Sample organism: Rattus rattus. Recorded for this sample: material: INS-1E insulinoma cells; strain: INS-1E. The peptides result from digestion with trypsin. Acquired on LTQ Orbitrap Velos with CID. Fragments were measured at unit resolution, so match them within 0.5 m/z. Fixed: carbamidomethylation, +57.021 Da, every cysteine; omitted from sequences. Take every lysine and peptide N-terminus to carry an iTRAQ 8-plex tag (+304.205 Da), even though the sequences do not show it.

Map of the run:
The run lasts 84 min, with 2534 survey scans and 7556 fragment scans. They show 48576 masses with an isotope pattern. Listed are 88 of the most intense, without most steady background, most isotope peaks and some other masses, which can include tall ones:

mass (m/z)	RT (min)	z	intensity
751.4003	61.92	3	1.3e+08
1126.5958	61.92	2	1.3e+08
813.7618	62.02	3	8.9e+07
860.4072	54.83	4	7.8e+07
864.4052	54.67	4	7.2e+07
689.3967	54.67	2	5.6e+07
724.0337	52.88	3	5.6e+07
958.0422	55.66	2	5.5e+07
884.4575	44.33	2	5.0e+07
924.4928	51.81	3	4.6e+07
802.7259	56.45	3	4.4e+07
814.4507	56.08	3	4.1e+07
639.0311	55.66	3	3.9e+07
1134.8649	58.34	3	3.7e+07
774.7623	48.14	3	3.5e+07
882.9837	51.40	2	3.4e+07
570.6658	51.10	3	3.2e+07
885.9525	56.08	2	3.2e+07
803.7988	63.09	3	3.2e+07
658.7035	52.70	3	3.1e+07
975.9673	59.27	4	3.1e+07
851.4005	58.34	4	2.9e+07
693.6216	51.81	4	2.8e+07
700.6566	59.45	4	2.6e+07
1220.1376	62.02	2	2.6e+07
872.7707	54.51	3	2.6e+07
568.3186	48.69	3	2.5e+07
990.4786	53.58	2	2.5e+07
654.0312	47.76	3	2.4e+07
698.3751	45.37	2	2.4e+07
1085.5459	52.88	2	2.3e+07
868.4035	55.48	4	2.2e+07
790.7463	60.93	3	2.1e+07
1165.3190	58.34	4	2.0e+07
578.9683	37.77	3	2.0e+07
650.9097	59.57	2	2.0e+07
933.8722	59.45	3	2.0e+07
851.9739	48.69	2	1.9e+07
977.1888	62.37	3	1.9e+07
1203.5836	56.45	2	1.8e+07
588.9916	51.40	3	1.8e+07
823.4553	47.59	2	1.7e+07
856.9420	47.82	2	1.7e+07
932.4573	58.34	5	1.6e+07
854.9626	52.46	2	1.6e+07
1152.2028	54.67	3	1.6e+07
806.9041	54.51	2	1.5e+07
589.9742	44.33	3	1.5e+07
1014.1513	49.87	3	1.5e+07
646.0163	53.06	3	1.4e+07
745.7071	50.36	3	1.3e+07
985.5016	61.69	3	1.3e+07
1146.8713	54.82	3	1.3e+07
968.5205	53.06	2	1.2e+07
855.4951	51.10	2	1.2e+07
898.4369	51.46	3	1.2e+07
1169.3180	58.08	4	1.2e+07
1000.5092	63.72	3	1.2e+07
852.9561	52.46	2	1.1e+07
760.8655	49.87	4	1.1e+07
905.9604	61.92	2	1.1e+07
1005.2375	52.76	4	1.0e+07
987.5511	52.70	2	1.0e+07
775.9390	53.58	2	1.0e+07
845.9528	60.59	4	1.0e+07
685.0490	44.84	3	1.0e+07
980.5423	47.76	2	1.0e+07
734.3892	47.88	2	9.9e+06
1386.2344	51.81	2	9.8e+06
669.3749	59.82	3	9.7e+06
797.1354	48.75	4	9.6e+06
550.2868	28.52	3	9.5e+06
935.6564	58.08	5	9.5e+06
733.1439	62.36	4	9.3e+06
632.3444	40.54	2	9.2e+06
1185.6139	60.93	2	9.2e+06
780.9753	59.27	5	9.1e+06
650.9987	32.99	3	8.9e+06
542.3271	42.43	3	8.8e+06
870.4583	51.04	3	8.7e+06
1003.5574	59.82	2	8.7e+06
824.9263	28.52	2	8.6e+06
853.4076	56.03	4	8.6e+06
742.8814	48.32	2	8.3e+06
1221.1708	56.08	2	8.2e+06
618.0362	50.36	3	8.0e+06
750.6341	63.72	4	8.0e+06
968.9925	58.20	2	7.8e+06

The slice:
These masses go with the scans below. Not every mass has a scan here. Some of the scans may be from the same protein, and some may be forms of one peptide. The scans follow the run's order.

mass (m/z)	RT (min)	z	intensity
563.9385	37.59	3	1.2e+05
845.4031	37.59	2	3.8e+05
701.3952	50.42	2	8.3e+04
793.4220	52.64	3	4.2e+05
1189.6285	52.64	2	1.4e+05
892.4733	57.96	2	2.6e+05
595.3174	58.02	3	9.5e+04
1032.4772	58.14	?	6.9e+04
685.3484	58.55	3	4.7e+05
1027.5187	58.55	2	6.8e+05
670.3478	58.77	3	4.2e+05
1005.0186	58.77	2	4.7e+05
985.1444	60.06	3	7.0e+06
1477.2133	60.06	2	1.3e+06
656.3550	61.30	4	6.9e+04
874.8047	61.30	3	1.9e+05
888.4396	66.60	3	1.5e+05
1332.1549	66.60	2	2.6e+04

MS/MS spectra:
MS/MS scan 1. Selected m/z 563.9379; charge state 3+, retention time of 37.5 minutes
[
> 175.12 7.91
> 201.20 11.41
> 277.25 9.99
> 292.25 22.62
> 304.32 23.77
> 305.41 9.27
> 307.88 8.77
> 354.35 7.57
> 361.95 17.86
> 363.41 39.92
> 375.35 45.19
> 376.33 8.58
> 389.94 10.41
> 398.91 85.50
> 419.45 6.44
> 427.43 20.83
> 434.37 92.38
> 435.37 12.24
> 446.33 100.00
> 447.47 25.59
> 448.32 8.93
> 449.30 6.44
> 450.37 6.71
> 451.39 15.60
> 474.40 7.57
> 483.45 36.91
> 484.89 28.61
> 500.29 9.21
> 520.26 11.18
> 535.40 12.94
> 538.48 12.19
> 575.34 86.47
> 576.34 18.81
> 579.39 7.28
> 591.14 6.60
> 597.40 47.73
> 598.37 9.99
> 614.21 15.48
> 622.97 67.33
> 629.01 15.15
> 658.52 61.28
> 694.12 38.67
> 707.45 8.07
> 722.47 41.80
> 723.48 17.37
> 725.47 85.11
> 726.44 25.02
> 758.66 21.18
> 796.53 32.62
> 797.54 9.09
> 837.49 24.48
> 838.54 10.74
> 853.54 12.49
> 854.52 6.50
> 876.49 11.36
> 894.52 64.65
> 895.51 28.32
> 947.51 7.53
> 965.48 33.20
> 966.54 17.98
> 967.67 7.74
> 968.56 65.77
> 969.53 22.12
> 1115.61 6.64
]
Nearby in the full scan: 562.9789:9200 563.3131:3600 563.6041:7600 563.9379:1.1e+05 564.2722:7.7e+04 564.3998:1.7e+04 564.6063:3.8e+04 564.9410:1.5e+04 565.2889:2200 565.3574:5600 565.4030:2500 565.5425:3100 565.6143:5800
Fragment matches: 175.12 = y1, 304.32 = y2, 361.95 = y6(2+), 363.41 = b3(2+), 375.35 = y3, 376.33 = y3 iso1, 419.45 = y7(2+), 427.43 = b5(2+), 434.37 = b1, 435.37 = b1 iso1, 446.33 = y4, 447.47 = y4 iso1, 474.40 = y9-H2O(2+), 483.45 = y9(2+), 484.89 = b6(2+), 538.48 = y10-H2O(2+), 575.34 = y5, 576.34 = y5 iso1, 579.39 = b2-H2O, 597.40 = b2, 598.37 = b2 iso1, 622.97 = b8(2+), 629.01 = y11(2+), 658.52 = b9(2+), 694.12 = b10(2+), 707.45 = b3-H2O, 722.47 = y6, 723.48 = y6 iso1, 725.47 = b3, 726.44 = b3 iso1, 758.66 = b11(2+), 796.53 = b4, 797.54 = b4 iso1, 837.49 = y7, 838.54 = y7 iso1, 853.54 = b5, 854.52 = b5 iso1, 876.49 = y8-H2O, 894.52 = y8, 895.51 = y8 iso1, 947.51 = y9-H2O, 965.48 = y9, 966.54 = y9 iso1, 968.56 = b6, 969.53 = b6 iso1, 1115.61 = b7
ID: EYQAGDFEAAER
Match confidence: 0.99
Source protein: UDP-N-acetylglucosamine--peptide N-acetylglucosaminyltransferase 110 kDa subunit (Ogt, P56558, Rattus norvegicus)

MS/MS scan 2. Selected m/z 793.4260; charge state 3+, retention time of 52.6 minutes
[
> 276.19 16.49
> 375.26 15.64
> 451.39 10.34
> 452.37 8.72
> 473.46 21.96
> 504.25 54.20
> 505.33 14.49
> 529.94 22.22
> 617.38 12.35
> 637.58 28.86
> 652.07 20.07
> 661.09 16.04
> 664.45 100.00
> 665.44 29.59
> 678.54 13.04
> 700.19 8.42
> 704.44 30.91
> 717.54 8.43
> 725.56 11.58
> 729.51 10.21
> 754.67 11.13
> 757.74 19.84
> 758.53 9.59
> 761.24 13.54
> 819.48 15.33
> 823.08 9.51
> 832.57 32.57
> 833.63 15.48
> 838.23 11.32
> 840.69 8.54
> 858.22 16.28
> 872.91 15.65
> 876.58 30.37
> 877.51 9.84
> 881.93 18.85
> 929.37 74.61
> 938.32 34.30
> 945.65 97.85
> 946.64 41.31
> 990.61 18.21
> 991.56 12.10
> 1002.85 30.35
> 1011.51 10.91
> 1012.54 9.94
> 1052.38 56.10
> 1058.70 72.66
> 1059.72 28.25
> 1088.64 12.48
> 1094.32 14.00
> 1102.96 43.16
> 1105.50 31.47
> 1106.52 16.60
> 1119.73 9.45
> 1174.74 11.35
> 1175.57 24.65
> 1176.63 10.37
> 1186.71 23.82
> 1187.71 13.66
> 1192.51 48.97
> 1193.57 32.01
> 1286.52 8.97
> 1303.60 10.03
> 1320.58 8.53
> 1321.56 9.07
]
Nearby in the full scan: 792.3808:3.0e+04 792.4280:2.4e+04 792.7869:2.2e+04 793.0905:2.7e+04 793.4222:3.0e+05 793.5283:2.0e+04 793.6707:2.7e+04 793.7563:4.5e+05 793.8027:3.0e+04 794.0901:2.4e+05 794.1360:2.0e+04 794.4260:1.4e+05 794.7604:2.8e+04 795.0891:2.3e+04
Fragment matches: 276.19 = y2, 375.26 = y3, 504.25 = y4, 505.33 = y4 iso1, 617.38 = y5, 637.58 = b9(2+), 661.09 = y12(2+), 664.45 = b3, 665.44 = b3 iso1, 704.44 = y6, 717.54 = y13(2+), 819.48 = y7, 832.57 = b5, 833.63 = b5 iso1, 838.23 = b13(2+), 858.22 = y16(2+), 876.58 = y8, 877.51 = y8 iso1, 938.32 = b15(2+), 945.65 = b6, 946.64 = b6 iso1, 990.61 = y9, 991.56 = y9 iso1, 1002.85 = b16(2+), 1052.38 = b17(2+), 1058.70 = b7, 1059.72 = b7 iso1, 1102.96 = b18(2+), 1105.50 = y10, 1106.52 = y10 iso1, 1175.57 = y11-NH3, 1176.63 = y11-NH3 iso1, 1186.71 = b8, 1187.71 = b8 iso1, 1192.51 = y11, 1193.57 = y11 iso1, 1303.60 = y12-NH3, 1320.58 = y12
ID: M(+15.99)VIPALIQSDNGDSIEVTR
Match confidence: 0.90
Source protein: HEAT repeat-containing protein 1 (Heatr1, M0R3U0, Rattus norvegicus)

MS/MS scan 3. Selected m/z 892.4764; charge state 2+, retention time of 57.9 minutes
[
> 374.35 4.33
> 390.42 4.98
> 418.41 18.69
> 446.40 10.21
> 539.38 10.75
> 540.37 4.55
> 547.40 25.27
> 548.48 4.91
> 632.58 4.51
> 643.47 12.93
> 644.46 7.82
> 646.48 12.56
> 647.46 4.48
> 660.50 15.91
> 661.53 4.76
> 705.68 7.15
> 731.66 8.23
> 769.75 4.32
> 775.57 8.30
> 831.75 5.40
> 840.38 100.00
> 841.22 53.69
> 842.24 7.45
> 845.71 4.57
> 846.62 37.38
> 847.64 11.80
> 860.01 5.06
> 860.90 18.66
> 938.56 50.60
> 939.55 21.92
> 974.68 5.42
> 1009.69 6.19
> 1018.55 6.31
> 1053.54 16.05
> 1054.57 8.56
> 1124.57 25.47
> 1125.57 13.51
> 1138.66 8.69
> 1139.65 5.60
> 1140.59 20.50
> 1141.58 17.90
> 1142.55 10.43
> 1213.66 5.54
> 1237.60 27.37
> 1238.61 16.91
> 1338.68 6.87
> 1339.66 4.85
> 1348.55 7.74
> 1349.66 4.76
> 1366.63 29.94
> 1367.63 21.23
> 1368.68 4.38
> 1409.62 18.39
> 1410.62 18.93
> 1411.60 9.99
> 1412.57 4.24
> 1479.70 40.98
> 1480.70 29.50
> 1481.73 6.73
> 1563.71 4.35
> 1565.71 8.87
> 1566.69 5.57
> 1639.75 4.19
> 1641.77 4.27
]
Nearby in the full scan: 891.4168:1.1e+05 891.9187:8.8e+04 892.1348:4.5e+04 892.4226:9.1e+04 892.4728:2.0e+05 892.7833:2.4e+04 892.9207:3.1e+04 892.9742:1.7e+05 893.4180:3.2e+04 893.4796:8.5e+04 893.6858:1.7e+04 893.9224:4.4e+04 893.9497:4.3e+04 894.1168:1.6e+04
Fragment matches: 390.42 = a1, 418.41 = b1, 446.40 = y4, 547.40 = b2, 548.48 = b2 iso1, 632.58 = a3, 643.47 = b3-NH3, 646.48 = y6, 647.46 = y6 iso1, 660.50 = b3, 661.53 = b3 iso1, 731.66 = b4, 775.57 = y7, 846.62 = b5, 847.64 = b5 iso1, 938.56 = y8, 939.55 = y8 iso1, 1009.69 = b6, 1053.54 = y9, 1054.57 = y9 iso1, 1124.57 = y10, 1125.57 = y10 iso1, 1138.66 = b7, 1139.65 = b7 iso1, 1237.60 = y11, 1238.61 = y11 iso1, 1338.68 = b9, 1339.66 = b9 iso1, 1366.63 = y12, 1367.63 = y12 iso1
ID: LELADYEAESLAR
Match confidence: 0.90
Source protein: Regulator of G-protein signaling 7 (Rgs7, P49803, Rattus norvegicus)

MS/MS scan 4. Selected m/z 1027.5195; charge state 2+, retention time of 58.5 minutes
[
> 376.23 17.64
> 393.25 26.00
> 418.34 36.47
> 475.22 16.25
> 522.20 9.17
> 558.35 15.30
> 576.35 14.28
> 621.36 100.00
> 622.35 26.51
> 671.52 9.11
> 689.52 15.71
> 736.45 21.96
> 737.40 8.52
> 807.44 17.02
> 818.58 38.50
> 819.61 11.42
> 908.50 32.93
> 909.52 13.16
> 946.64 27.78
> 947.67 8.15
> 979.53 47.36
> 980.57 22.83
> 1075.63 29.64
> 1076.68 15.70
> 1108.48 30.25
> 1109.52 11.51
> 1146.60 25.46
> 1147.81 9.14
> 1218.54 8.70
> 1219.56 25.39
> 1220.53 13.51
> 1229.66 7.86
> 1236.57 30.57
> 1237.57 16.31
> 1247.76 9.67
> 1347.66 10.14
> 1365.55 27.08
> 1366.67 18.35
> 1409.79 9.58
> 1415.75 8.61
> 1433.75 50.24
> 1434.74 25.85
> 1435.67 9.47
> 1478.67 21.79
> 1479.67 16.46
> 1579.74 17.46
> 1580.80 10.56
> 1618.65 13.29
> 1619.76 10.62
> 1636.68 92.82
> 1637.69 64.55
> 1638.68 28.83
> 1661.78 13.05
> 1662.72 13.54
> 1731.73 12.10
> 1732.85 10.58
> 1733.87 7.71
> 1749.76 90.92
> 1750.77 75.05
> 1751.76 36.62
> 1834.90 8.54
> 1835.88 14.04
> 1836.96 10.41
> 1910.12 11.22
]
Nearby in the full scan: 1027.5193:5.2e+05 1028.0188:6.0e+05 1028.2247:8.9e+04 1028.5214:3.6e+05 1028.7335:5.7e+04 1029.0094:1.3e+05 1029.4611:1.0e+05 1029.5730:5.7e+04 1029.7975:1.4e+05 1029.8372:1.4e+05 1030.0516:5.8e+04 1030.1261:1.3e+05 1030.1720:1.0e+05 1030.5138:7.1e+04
Fragment matches: 376.23 = y2-NH3, 393.25 = y2, 418.34 = b1, 475.22 = b2, 522.20 = y3, 558.35 = b3-H2O, 576.35 = b3, 621.36 = y4, 622.35 = y4 iso1, 671.52 = b4-H2O, 689.52 = b4, 736.45 = y5, 737.40 = y5 iso1, 807.44 = y6, 818.58 = b5, 819.61 = b5 iso1, 908.50 = y7, 909.52 = y7 iso1, 946.64 = b6, 947.67 = b6 iso1, 979.53 = y8, 980.57 = y8 iso1, 1075.63 = b7, 1076.68 = b7 iso1, 1108.48 = y9, 1109.52 = y9 iso1, 1146.60 = b8, 1218.54 = y10-H2O, 1219.56 = y10-NH3, 1220.53 = y10-NH3 iso1, 1229.66 = b9-H2O, 1236.57 = y10, 1237.57 = y10 iso1, 1247.76 = b9, 1347.66 = y11-H2O, 1365.55 = y11, 1366.67 = y11 iso1, 1415.75 = b11-H2O, 1433.75 = b11, 1434.74 = b11 iso1, 1478.67 = y12, 1479.67 = y12 iso1, 1579.74 = y13, 1580.80 = y13 iso1, 1636.68 = y14, 1637.69 = y14 iso1, 1661.78 = b13, 1662.72 = b13 iso1
ID: LGTLEQEATADVEW(+31.99)R
Match confidence: 0.90
Source protein: U3 small nucleolar ribonucleoprotein protein IMP4 (Imp4, Q5PQR5, Rattus norvegicus)

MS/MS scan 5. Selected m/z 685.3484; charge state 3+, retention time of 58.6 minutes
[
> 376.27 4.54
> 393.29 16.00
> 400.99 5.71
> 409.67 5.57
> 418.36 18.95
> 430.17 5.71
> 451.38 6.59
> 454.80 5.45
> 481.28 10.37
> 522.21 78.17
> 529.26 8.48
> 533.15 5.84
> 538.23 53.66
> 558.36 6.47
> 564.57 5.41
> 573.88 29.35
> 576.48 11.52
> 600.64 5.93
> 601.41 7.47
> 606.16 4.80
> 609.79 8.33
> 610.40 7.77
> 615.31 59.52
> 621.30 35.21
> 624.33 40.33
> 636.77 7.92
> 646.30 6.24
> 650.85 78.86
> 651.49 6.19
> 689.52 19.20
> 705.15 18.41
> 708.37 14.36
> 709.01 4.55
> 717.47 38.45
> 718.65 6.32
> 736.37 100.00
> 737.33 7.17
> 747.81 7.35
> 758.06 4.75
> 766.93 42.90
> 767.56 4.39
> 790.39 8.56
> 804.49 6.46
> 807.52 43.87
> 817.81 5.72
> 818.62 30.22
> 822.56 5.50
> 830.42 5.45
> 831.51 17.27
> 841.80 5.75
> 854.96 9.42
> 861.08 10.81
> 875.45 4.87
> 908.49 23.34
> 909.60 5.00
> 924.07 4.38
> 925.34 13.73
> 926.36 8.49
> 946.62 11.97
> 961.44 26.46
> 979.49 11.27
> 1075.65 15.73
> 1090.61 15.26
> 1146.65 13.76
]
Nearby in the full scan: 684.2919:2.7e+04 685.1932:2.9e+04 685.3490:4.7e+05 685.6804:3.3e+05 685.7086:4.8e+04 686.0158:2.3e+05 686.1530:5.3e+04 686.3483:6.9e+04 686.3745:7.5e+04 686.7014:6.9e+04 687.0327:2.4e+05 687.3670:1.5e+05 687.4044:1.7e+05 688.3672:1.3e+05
The same neutral mass as scan 4, at another charge and at about the same time. The peaks in common include that scan's b8, y2, y3, y4, y5, y6, y7 and y8.
Fragment matches: 376.27 = y2-NH3, 393.29 = y2, 418.36 = b1, 454.80 = y7(2+), 481.28 = y8-H2O(2+), 522.21 = y3, 538.23 = b7(2+), 558.36 = b3-H2O, 573.88 = b8(2+), 576.48 = b3, 609.79 = y10-H2O(2+), 615.31 = b9-H2O(2+), 621.30 = y4, 624.33 = b9(2+), 650.85 = b10-H2O(2+), 689.52 = b4, 708.37 = b11-H2O(2+), 717.47 = b11(2+), 736.37 = y5, 737.33 = y5 iso1, 758.06 = b12-H2O(2+), 766.93 = b12(2+), 790.39 = y13(2+) or y6-NH3, 807.52 = y6, 818.62 = b5, 822.56 = b13-H2O(2+), 831.51 = b13(2+), 908.49 = y7, 909.60 = y7 iso1, 946.62 = b6, 979.49 = y8, 1075.65 = b7, 1146.65 = b8
ID: LGTLEQEATADVEW(+31.99)R
Match confidence: 0.85
Source protein: U3 small nucleolar ribonucleoprotein protein IMP4 (Imp4, Q5PQR5, Rattus norvegicus)

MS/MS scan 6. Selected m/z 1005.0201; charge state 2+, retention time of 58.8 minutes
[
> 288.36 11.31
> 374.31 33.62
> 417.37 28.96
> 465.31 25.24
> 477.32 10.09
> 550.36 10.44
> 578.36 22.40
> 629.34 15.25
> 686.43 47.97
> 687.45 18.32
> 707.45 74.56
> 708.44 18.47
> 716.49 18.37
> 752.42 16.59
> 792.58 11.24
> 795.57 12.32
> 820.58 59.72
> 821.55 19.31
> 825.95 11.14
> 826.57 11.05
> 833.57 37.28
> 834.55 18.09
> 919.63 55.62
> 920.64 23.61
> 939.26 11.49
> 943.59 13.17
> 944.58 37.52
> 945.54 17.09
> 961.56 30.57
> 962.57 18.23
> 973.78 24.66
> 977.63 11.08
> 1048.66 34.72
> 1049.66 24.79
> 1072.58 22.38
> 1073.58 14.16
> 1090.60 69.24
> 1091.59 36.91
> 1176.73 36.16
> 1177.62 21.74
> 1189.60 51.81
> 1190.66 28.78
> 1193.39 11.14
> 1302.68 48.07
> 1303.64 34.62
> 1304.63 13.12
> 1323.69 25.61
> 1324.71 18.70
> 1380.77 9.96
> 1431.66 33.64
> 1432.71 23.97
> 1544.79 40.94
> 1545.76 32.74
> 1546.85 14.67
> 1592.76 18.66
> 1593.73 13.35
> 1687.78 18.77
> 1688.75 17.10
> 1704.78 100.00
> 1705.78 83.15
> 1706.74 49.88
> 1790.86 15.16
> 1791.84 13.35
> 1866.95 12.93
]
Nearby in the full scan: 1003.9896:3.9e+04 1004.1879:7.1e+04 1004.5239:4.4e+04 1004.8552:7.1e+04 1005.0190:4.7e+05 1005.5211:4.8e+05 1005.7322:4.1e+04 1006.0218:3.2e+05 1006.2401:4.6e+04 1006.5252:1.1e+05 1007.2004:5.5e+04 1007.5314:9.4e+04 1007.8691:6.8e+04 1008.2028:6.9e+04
Fragment matches: 288.36 = y2, 417.37 = y3, 465.31 = b1, 550.36 = a2, 578.36 = b2, 629.34 = y5, 686.43 = y6, 687.45 = y6 iso1, 707.45 = b3, 708.44 = b3 iso1, 716.49 = y12(2+), 792.58 = a4, 820.58 = b4, 821.55 = b4 iso1, 833.57 = y7, 834.55 = y7 iso1, 919.63 = b5, 920.64 = b5 iso1, 943.59 = y8-H2O, 961.56 = y8, 962.57 = y8 iso1, 1048.66 = b6, 1049.66 = b6 iso1, 1072.58 = y9-H2O, 1090.60 = y9, 1091.59 = y9 iso1, 1176.73 = b7, 1177.62 = b7 iso1, 1189.60 = y10, 1190.66 = y10 iso1, 1302.68 = y11, 1303.64 = y11 iso1, 1323.69 = b8, 1324.71 = b8 iso1, 1380.77 = b9, 1431.66 = y12, 1432.71 = y12 iso1, 1544.79 = y13, 1545.76 = y13 iso1, 1592.76 = b11, 1593.73 = b11 iso1
ID: CLELVEQFGPDELR
Match confidence: 0.99
Source protein: FAST kinase domain-containing protein 4 (Tbrg4, Q5M9G9, Rattus norvegicus)

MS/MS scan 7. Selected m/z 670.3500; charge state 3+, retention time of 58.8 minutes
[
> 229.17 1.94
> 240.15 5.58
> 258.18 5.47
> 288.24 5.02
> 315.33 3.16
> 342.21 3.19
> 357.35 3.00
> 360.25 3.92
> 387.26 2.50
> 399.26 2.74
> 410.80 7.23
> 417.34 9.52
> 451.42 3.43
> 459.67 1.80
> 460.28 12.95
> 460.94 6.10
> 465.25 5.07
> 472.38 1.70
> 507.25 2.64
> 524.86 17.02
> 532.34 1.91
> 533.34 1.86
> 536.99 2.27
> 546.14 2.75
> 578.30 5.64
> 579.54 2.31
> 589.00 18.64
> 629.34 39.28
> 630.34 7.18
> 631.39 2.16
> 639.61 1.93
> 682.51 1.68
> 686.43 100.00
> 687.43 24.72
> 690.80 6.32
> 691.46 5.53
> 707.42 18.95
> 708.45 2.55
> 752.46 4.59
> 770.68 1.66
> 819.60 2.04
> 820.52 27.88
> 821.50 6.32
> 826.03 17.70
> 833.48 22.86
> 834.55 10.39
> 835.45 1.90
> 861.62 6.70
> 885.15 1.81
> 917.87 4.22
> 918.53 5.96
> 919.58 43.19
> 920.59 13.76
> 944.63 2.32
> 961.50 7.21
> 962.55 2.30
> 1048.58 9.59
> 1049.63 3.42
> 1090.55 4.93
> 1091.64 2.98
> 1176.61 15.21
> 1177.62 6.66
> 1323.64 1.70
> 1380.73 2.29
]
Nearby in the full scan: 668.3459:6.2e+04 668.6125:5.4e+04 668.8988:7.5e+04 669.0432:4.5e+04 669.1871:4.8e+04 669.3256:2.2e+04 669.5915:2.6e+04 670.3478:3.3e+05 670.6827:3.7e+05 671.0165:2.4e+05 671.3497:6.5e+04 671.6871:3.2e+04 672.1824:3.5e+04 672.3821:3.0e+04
The same neutral mass as scan 6, at another charge and at about the same time. Shared peaks include scan 6's b9, y2, y3, y5, y6, y7, y8 and y9.
Fragment matches: 288.24 = y2, 315.33 = y5(2+), 399.26 = y3-H2O, 417.34 = y3, 460.28 = b5(2+), 465.25 = b1, 524.86 = b6(2+), 532.34 = y4, 578.30 = b2, 589.00 = b7(2+), 629.34 = y5, 630.34 = y5 iso1, 686.43 = y6, 687.43 = y6 iso1, 707.42 = b3, 708.45 = b3 iso1, 820.52 = b4, 821.50 = b4 iso1, 833.48 = y7, 834.55 = y7 iso1, 861.62 = b12(2+), 919.58 = b5, 920.59 = b5 iso1, 961.50 = y8, 962.55 = y8 iso1, 1048.58 = b6, 1049.63 = b6 iso1, 1090.55 = y9, 1091.64 = y9 iso1, 1176.61 = b7, 1177.62 = b7 iso1, 1380.73 = b9
ID: CLELVEQFGPDELR
Match confidence: 0.99
Source protein: FAST kinase domain-containing protein 4 (Tbrg4, Q5M9G9, Rattus norvegicus)

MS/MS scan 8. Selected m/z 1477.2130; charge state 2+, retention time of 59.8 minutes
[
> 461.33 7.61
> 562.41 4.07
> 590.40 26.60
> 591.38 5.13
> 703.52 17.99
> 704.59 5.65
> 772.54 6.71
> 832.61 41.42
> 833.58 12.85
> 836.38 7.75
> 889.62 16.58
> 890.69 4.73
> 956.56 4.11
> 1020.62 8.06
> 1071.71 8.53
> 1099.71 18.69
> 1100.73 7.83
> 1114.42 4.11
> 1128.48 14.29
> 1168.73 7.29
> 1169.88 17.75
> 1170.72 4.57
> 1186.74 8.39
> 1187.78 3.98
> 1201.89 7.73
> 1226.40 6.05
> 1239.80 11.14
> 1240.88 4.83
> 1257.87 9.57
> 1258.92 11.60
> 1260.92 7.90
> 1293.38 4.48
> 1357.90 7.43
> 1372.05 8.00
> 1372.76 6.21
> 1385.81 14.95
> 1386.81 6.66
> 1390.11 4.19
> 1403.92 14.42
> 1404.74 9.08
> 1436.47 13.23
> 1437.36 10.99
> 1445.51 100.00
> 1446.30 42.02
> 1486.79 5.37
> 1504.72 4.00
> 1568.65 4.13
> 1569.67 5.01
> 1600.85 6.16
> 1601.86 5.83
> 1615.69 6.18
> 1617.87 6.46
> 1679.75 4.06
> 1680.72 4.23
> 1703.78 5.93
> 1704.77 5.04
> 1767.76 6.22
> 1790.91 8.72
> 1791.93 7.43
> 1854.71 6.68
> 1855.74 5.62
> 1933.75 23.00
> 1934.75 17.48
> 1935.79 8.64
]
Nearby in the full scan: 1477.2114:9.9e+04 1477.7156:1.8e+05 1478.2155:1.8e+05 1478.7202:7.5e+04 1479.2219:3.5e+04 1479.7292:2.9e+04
Fragment matches: 461.33 = b2, 562.41 = a3, 590.40 = b3, 591.38 = b3 iso1, 703.52 = b4, 704.59 = b4 iso1, 832.61 = b5, 833.58 = b5 iso1, 836.38 = y7, 889.62 = b6, 890.69 = b6 iso1, 1020.62 = y9, 1071.71 = a8, 1099.71 = b8, 1100.73 = b8 iso1, 1128.48 = b18(2+), 1168.73 = b9-H2O, 1186.74 = b9, 1187.78 = b9 iso1, 1239.80 = b10-H2O, 1240.88 = b10-H2O iso1, 1257.87 = b10, 1357.90 = a11, 1385.81 = b11, 1386.81 = b11 iso1, 1403.92 = b23(2+), 1486.79 = b12, 1568.65 = y13, 1569.67 = y13 iso1, 1600.85 = b13, 1601.86 = b13 iso1, 1679.75 = y14-NH3, 1680.72 = y14-NH3 iso1, 1767.76 = y15, 1790.91 = a14
ID: GVEIEGPLSAQTNW(+31.99)DIAHM(+15.99)ISGFE
Match confidence: 0.80
Source protein: Proteasome subunit beta type-4 (Psmb4, G3V8U9, Rattus norvegicus), if the peptide is right

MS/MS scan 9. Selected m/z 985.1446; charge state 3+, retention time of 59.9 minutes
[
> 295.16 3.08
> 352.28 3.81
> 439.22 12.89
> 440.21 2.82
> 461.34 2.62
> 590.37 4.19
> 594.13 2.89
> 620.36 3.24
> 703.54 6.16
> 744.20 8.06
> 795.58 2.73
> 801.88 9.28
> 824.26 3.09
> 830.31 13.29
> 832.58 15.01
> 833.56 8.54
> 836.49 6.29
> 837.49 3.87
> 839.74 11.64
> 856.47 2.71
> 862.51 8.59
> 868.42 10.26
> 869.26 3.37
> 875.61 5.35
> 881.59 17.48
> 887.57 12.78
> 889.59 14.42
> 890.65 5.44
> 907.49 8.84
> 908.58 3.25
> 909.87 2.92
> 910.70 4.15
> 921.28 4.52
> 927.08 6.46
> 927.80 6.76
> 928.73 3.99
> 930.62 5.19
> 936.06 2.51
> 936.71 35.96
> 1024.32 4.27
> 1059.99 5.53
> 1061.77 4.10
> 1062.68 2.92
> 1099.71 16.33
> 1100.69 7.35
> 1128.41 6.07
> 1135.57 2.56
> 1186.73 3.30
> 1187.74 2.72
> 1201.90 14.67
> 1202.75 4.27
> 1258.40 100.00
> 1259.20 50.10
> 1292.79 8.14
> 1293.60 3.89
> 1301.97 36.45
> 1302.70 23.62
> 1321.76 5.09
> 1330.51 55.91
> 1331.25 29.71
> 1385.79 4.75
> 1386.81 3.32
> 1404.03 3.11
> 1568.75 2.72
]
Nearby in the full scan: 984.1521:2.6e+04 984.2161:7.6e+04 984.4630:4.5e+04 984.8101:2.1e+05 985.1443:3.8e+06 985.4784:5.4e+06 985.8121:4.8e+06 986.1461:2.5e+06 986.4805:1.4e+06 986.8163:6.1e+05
Fragment matches: 295.16 = y2, 352.28 = y3, 439.22 = y4, 440.21 = y4 iso1, 461.34 = b2, 590.37 = b3, 703.54 = b4, 744.20 = b12(2+), 832.58 = b5, 833.56 = b5 iso1, 836.49 = y7, 837.49 = y7 iso1, 889.59 = b6, 890.65 = b6 iso1, 907.49 = y8, 908.58 = y8 iso1, 1061.77 = y19(2+), 1099.71 = b8, 1100.69 = b8 iso1, 1135.57 = y10, 1186.73 = b9, 1187.74 = b9 iso1, 1201.90 = b19(2+), 1258.40 = b20(2+), 1292.79 = b21-H2O(2+), 1301.97 = b21(2+), 1330.51 = b22(2+), 1385.79 = b11, 1386.81 = b11 iso1, 1568.75 = y13
ID: GVEIEGPLSAQTNW(+31.99)DIAHM(+15.99)ISGFE
Match confidence: 0.70
Could also be: GVEIEGPLSAQTNW(+31.99)DIAH(+15.99)MISGFE - 0.10
Source protein: Proteasome subunit beta type-4 (Psmb4, G3V8U9, Rattus norvegicus), if the peptide is right

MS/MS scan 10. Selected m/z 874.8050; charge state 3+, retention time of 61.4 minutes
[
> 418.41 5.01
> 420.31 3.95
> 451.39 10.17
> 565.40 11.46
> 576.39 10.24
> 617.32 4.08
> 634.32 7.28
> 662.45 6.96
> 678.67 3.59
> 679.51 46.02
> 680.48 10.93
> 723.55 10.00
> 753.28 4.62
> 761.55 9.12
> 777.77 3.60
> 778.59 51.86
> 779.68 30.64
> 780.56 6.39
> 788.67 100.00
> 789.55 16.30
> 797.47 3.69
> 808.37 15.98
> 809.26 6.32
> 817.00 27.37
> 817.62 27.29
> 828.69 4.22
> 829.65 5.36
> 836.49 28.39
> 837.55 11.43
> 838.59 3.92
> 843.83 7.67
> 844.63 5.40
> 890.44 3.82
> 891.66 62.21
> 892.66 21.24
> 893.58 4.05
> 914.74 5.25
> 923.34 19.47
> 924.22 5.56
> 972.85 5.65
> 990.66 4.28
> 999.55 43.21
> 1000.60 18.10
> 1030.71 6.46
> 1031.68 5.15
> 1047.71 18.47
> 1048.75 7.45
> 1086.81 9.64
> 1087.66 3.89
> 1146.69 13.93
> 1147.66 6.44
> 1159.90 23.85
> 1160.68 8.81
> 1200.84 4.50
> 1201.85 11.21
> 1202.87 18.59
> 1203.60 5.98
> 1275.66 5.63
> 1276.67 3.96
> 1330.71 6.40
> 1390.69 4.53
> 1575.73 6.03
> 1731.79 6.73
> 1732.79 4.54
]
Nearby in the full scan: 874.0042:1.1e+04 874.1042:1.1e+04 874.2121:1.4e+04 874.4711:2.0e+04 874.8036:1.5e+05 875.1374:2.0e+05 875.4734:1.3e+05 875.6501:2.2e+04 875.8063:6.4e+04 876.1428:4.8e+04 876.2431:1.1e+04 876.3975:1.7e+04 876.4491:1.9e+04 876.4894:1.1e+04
Fragment matches: 420.31 = b1, 451.39 = y1, 565.40 = y2, 576.39 = b3, 662.45 = y3-NH3, 679.51 = y3, 680.48 = y3 iso1, 723.55 = b4, 761.55 = y4-NH3, 778.59 = y4, 779.68 = y4 iso1, 788.67 = b11(2+), 817.00 = b12(2+), 836.49 = b5, 837.55 = b5 iso1, 891.66 = y5, 892.66 = y5 iso1, 923.34 = b14(2+), 990.66 = y6, 999.55 = b6, 1000.60 = b6 iso1, 1030.71 = y7-NH3, 1031.68 = y7-NH3 iso1, 1047.71 = y7, 1048.75 = y7 iso1, 1086.81 = b17(2+), 1146.69 = b7, 1147.66 = b7 iso1, 1275.66 = b8, 1276.67 = b8 iso1, 1390.69 = b9, 1575.73 = b11, 1731.79 = b13, 1732.79 = b13 iso1
ID: DGVFLYFEDNAGVIVNNK
Match confidence: 0.99
Source protein: Large ribosomal subunit protein uL14 (Rpl23, P62832, Rattus norvegicus)

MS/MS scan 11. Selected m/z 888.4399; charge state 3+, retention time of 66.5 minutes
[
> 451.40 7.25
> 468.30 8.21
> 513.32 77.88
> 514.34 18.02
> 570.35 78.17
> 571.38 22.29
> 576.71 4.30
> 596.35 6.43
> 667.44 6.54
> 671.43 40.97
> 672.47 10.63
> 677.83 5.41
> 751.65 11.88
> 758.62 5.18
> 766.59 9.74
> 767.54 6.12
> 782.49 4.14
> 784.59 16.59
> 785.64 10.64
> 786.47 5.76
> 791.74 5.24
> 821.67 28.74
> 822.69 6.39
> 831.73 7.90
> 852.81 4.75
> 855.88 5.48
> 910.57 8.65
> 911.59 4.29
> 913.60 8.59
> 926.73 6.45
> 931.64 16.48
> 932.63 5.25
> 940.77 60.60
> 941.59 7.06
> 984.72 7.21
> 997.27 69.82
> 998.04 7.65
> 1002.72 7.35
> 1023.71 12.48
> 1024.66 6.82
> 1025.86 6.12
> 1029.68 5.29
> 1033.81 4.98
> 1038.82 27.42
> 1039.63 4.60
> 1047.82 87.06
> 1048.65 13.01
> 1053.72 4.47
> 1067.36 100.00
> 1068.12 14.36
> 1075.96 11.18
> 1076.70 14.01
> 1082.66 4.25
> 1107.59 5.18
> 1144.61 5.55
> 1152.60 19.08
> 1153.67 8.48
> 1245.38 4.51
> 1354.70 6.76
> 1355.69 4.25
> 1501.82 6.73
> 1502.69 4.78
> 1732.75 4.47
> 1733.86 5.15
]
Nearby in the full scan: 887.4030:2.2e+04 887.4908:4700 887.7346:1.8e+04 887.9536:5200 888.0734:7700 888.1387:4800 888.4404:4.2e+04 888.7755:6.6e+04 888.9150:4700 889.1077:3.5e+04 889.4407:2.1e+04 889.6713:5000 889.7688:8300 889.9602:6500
Fragment matches: 468.30 = b1, 513.32 = y4, 514.34 = y4 iso1, 570.35 = y5, 571.38 = y5 iso1, 596.35 = b2, 667.44 = b3, 671.43 = y6, 672.47 = y6 iso1, 751.65 = b10(2+), 766.59 = y7-H2O, 782.49 = b4, 784.59 = y7, 785.64 = y7 iso1, 910.57 = b5, 911.59 = b5 iso1, 913.60 = y8-H2O, 931.64 = y8, 932.63 = y8 iso1, 940.77 = b13(2+), 984.72 = y9-H2O, 997.27 = b14(2+), 1002.72 = y9, 1023.71 = b6, 1024.66 = b6 iso1, 1038.82 = b15-H2O(2+), 1047.82 = b15(2+), 1067.36 = b16-H2O(2+), 1075.96 = b16(2+), 1144.61 = y10-H2O, 1152.60 = b7, 1153.67 = b7 iso1, 1245.38 = b19(2+), 1354.70 = b9, 1355.69 = b9 iso1, 1501.82 = b10, 1502.69 = b10 iso1, 1732.75 = b12, 1733.86 = b12 iso1
ID: YQADQLESDFCAFLTGPLQR
Match confidence: 0.99
Source protein: Centromere protein O (Cenpo, A0ABK0L5X7, Rattus norvegicus)

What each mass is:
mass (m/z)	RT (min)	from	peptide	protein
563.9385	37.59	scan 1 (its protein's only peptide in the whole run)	EYQAGDFEAAER	Ogt (rests on one peptide)
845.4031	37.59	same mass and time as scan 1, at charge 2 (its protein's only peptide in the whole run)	EYQAGDFEAAER	Ogt (rests on one peptide)
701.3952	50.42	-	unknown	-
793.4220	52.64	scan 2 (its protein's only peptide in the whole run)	M(+15.99)VIPALIQSDNGDSIEVTR	Heatr1 (rests on one peptide)
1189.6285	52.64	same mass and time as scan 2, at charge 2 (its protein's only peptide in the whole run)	M(+15.99)VIPALIQSDNGDSIEVTR	Heatr1 (rests on one peptide)
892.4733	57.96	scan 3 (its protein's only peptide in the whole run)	LELADYEAESLAR	Rgs7 (rests on one peptide)
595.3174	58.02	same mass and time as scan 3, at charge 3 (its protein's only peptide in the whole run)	LELADYEAESLAR	Rgs7 (rests on one peptide)
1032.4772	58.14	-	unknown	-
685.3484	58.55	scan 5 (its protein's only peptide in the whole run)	LGTLEQEATADVEW(+31.99)R	Imp4 (rests on one peptide)
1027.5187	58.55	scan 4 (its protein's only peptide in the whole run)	LGTLEQEATADVEW(+31.99)R	Imp4 (rests on one peptide)
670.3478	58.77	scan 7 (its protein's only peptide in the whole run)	CLELVEQFGPDELR	Tbrg4 (rests on one peptide)
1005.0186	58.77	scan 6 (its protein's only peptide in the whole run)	CLELVEQFGPDELR	Tbrg4 (rests on one peptide)
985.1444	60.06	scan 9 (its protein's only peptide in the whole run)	GVEIEGPLSAQTNW(+31.99)DIAHM(+15.99)ISGFE (uncertain)	Psmb4, if the peptide is right (rests on one peptide)
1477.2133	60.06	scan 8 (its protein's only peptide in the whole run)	GVEIEGPLSAQTNW(+31.99)DIAHM(+15.99)ISGFE (uncertain)	Psmb4, if the peptide is right (rests on one peptide)
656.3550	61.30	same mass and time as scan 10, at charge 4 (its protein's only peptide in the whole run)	DGVFLYFEDNAGVIVNNK	Rpl23 (rests on one peptide)
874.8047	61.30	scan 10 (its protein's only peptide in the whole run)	DGVFLYFEDNAGVIVNNK	Rpl23 (rests on one peptide)
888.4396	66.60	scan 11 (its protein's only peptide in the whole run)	YQADQLESDFCAFLTGPLQR	Cenpo (rests on one peptide)
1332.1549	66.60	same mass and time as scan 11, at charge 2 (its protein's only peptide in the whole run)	YQADQLESDFCAFLTGPLQR	Cenpo (rests on one peptide)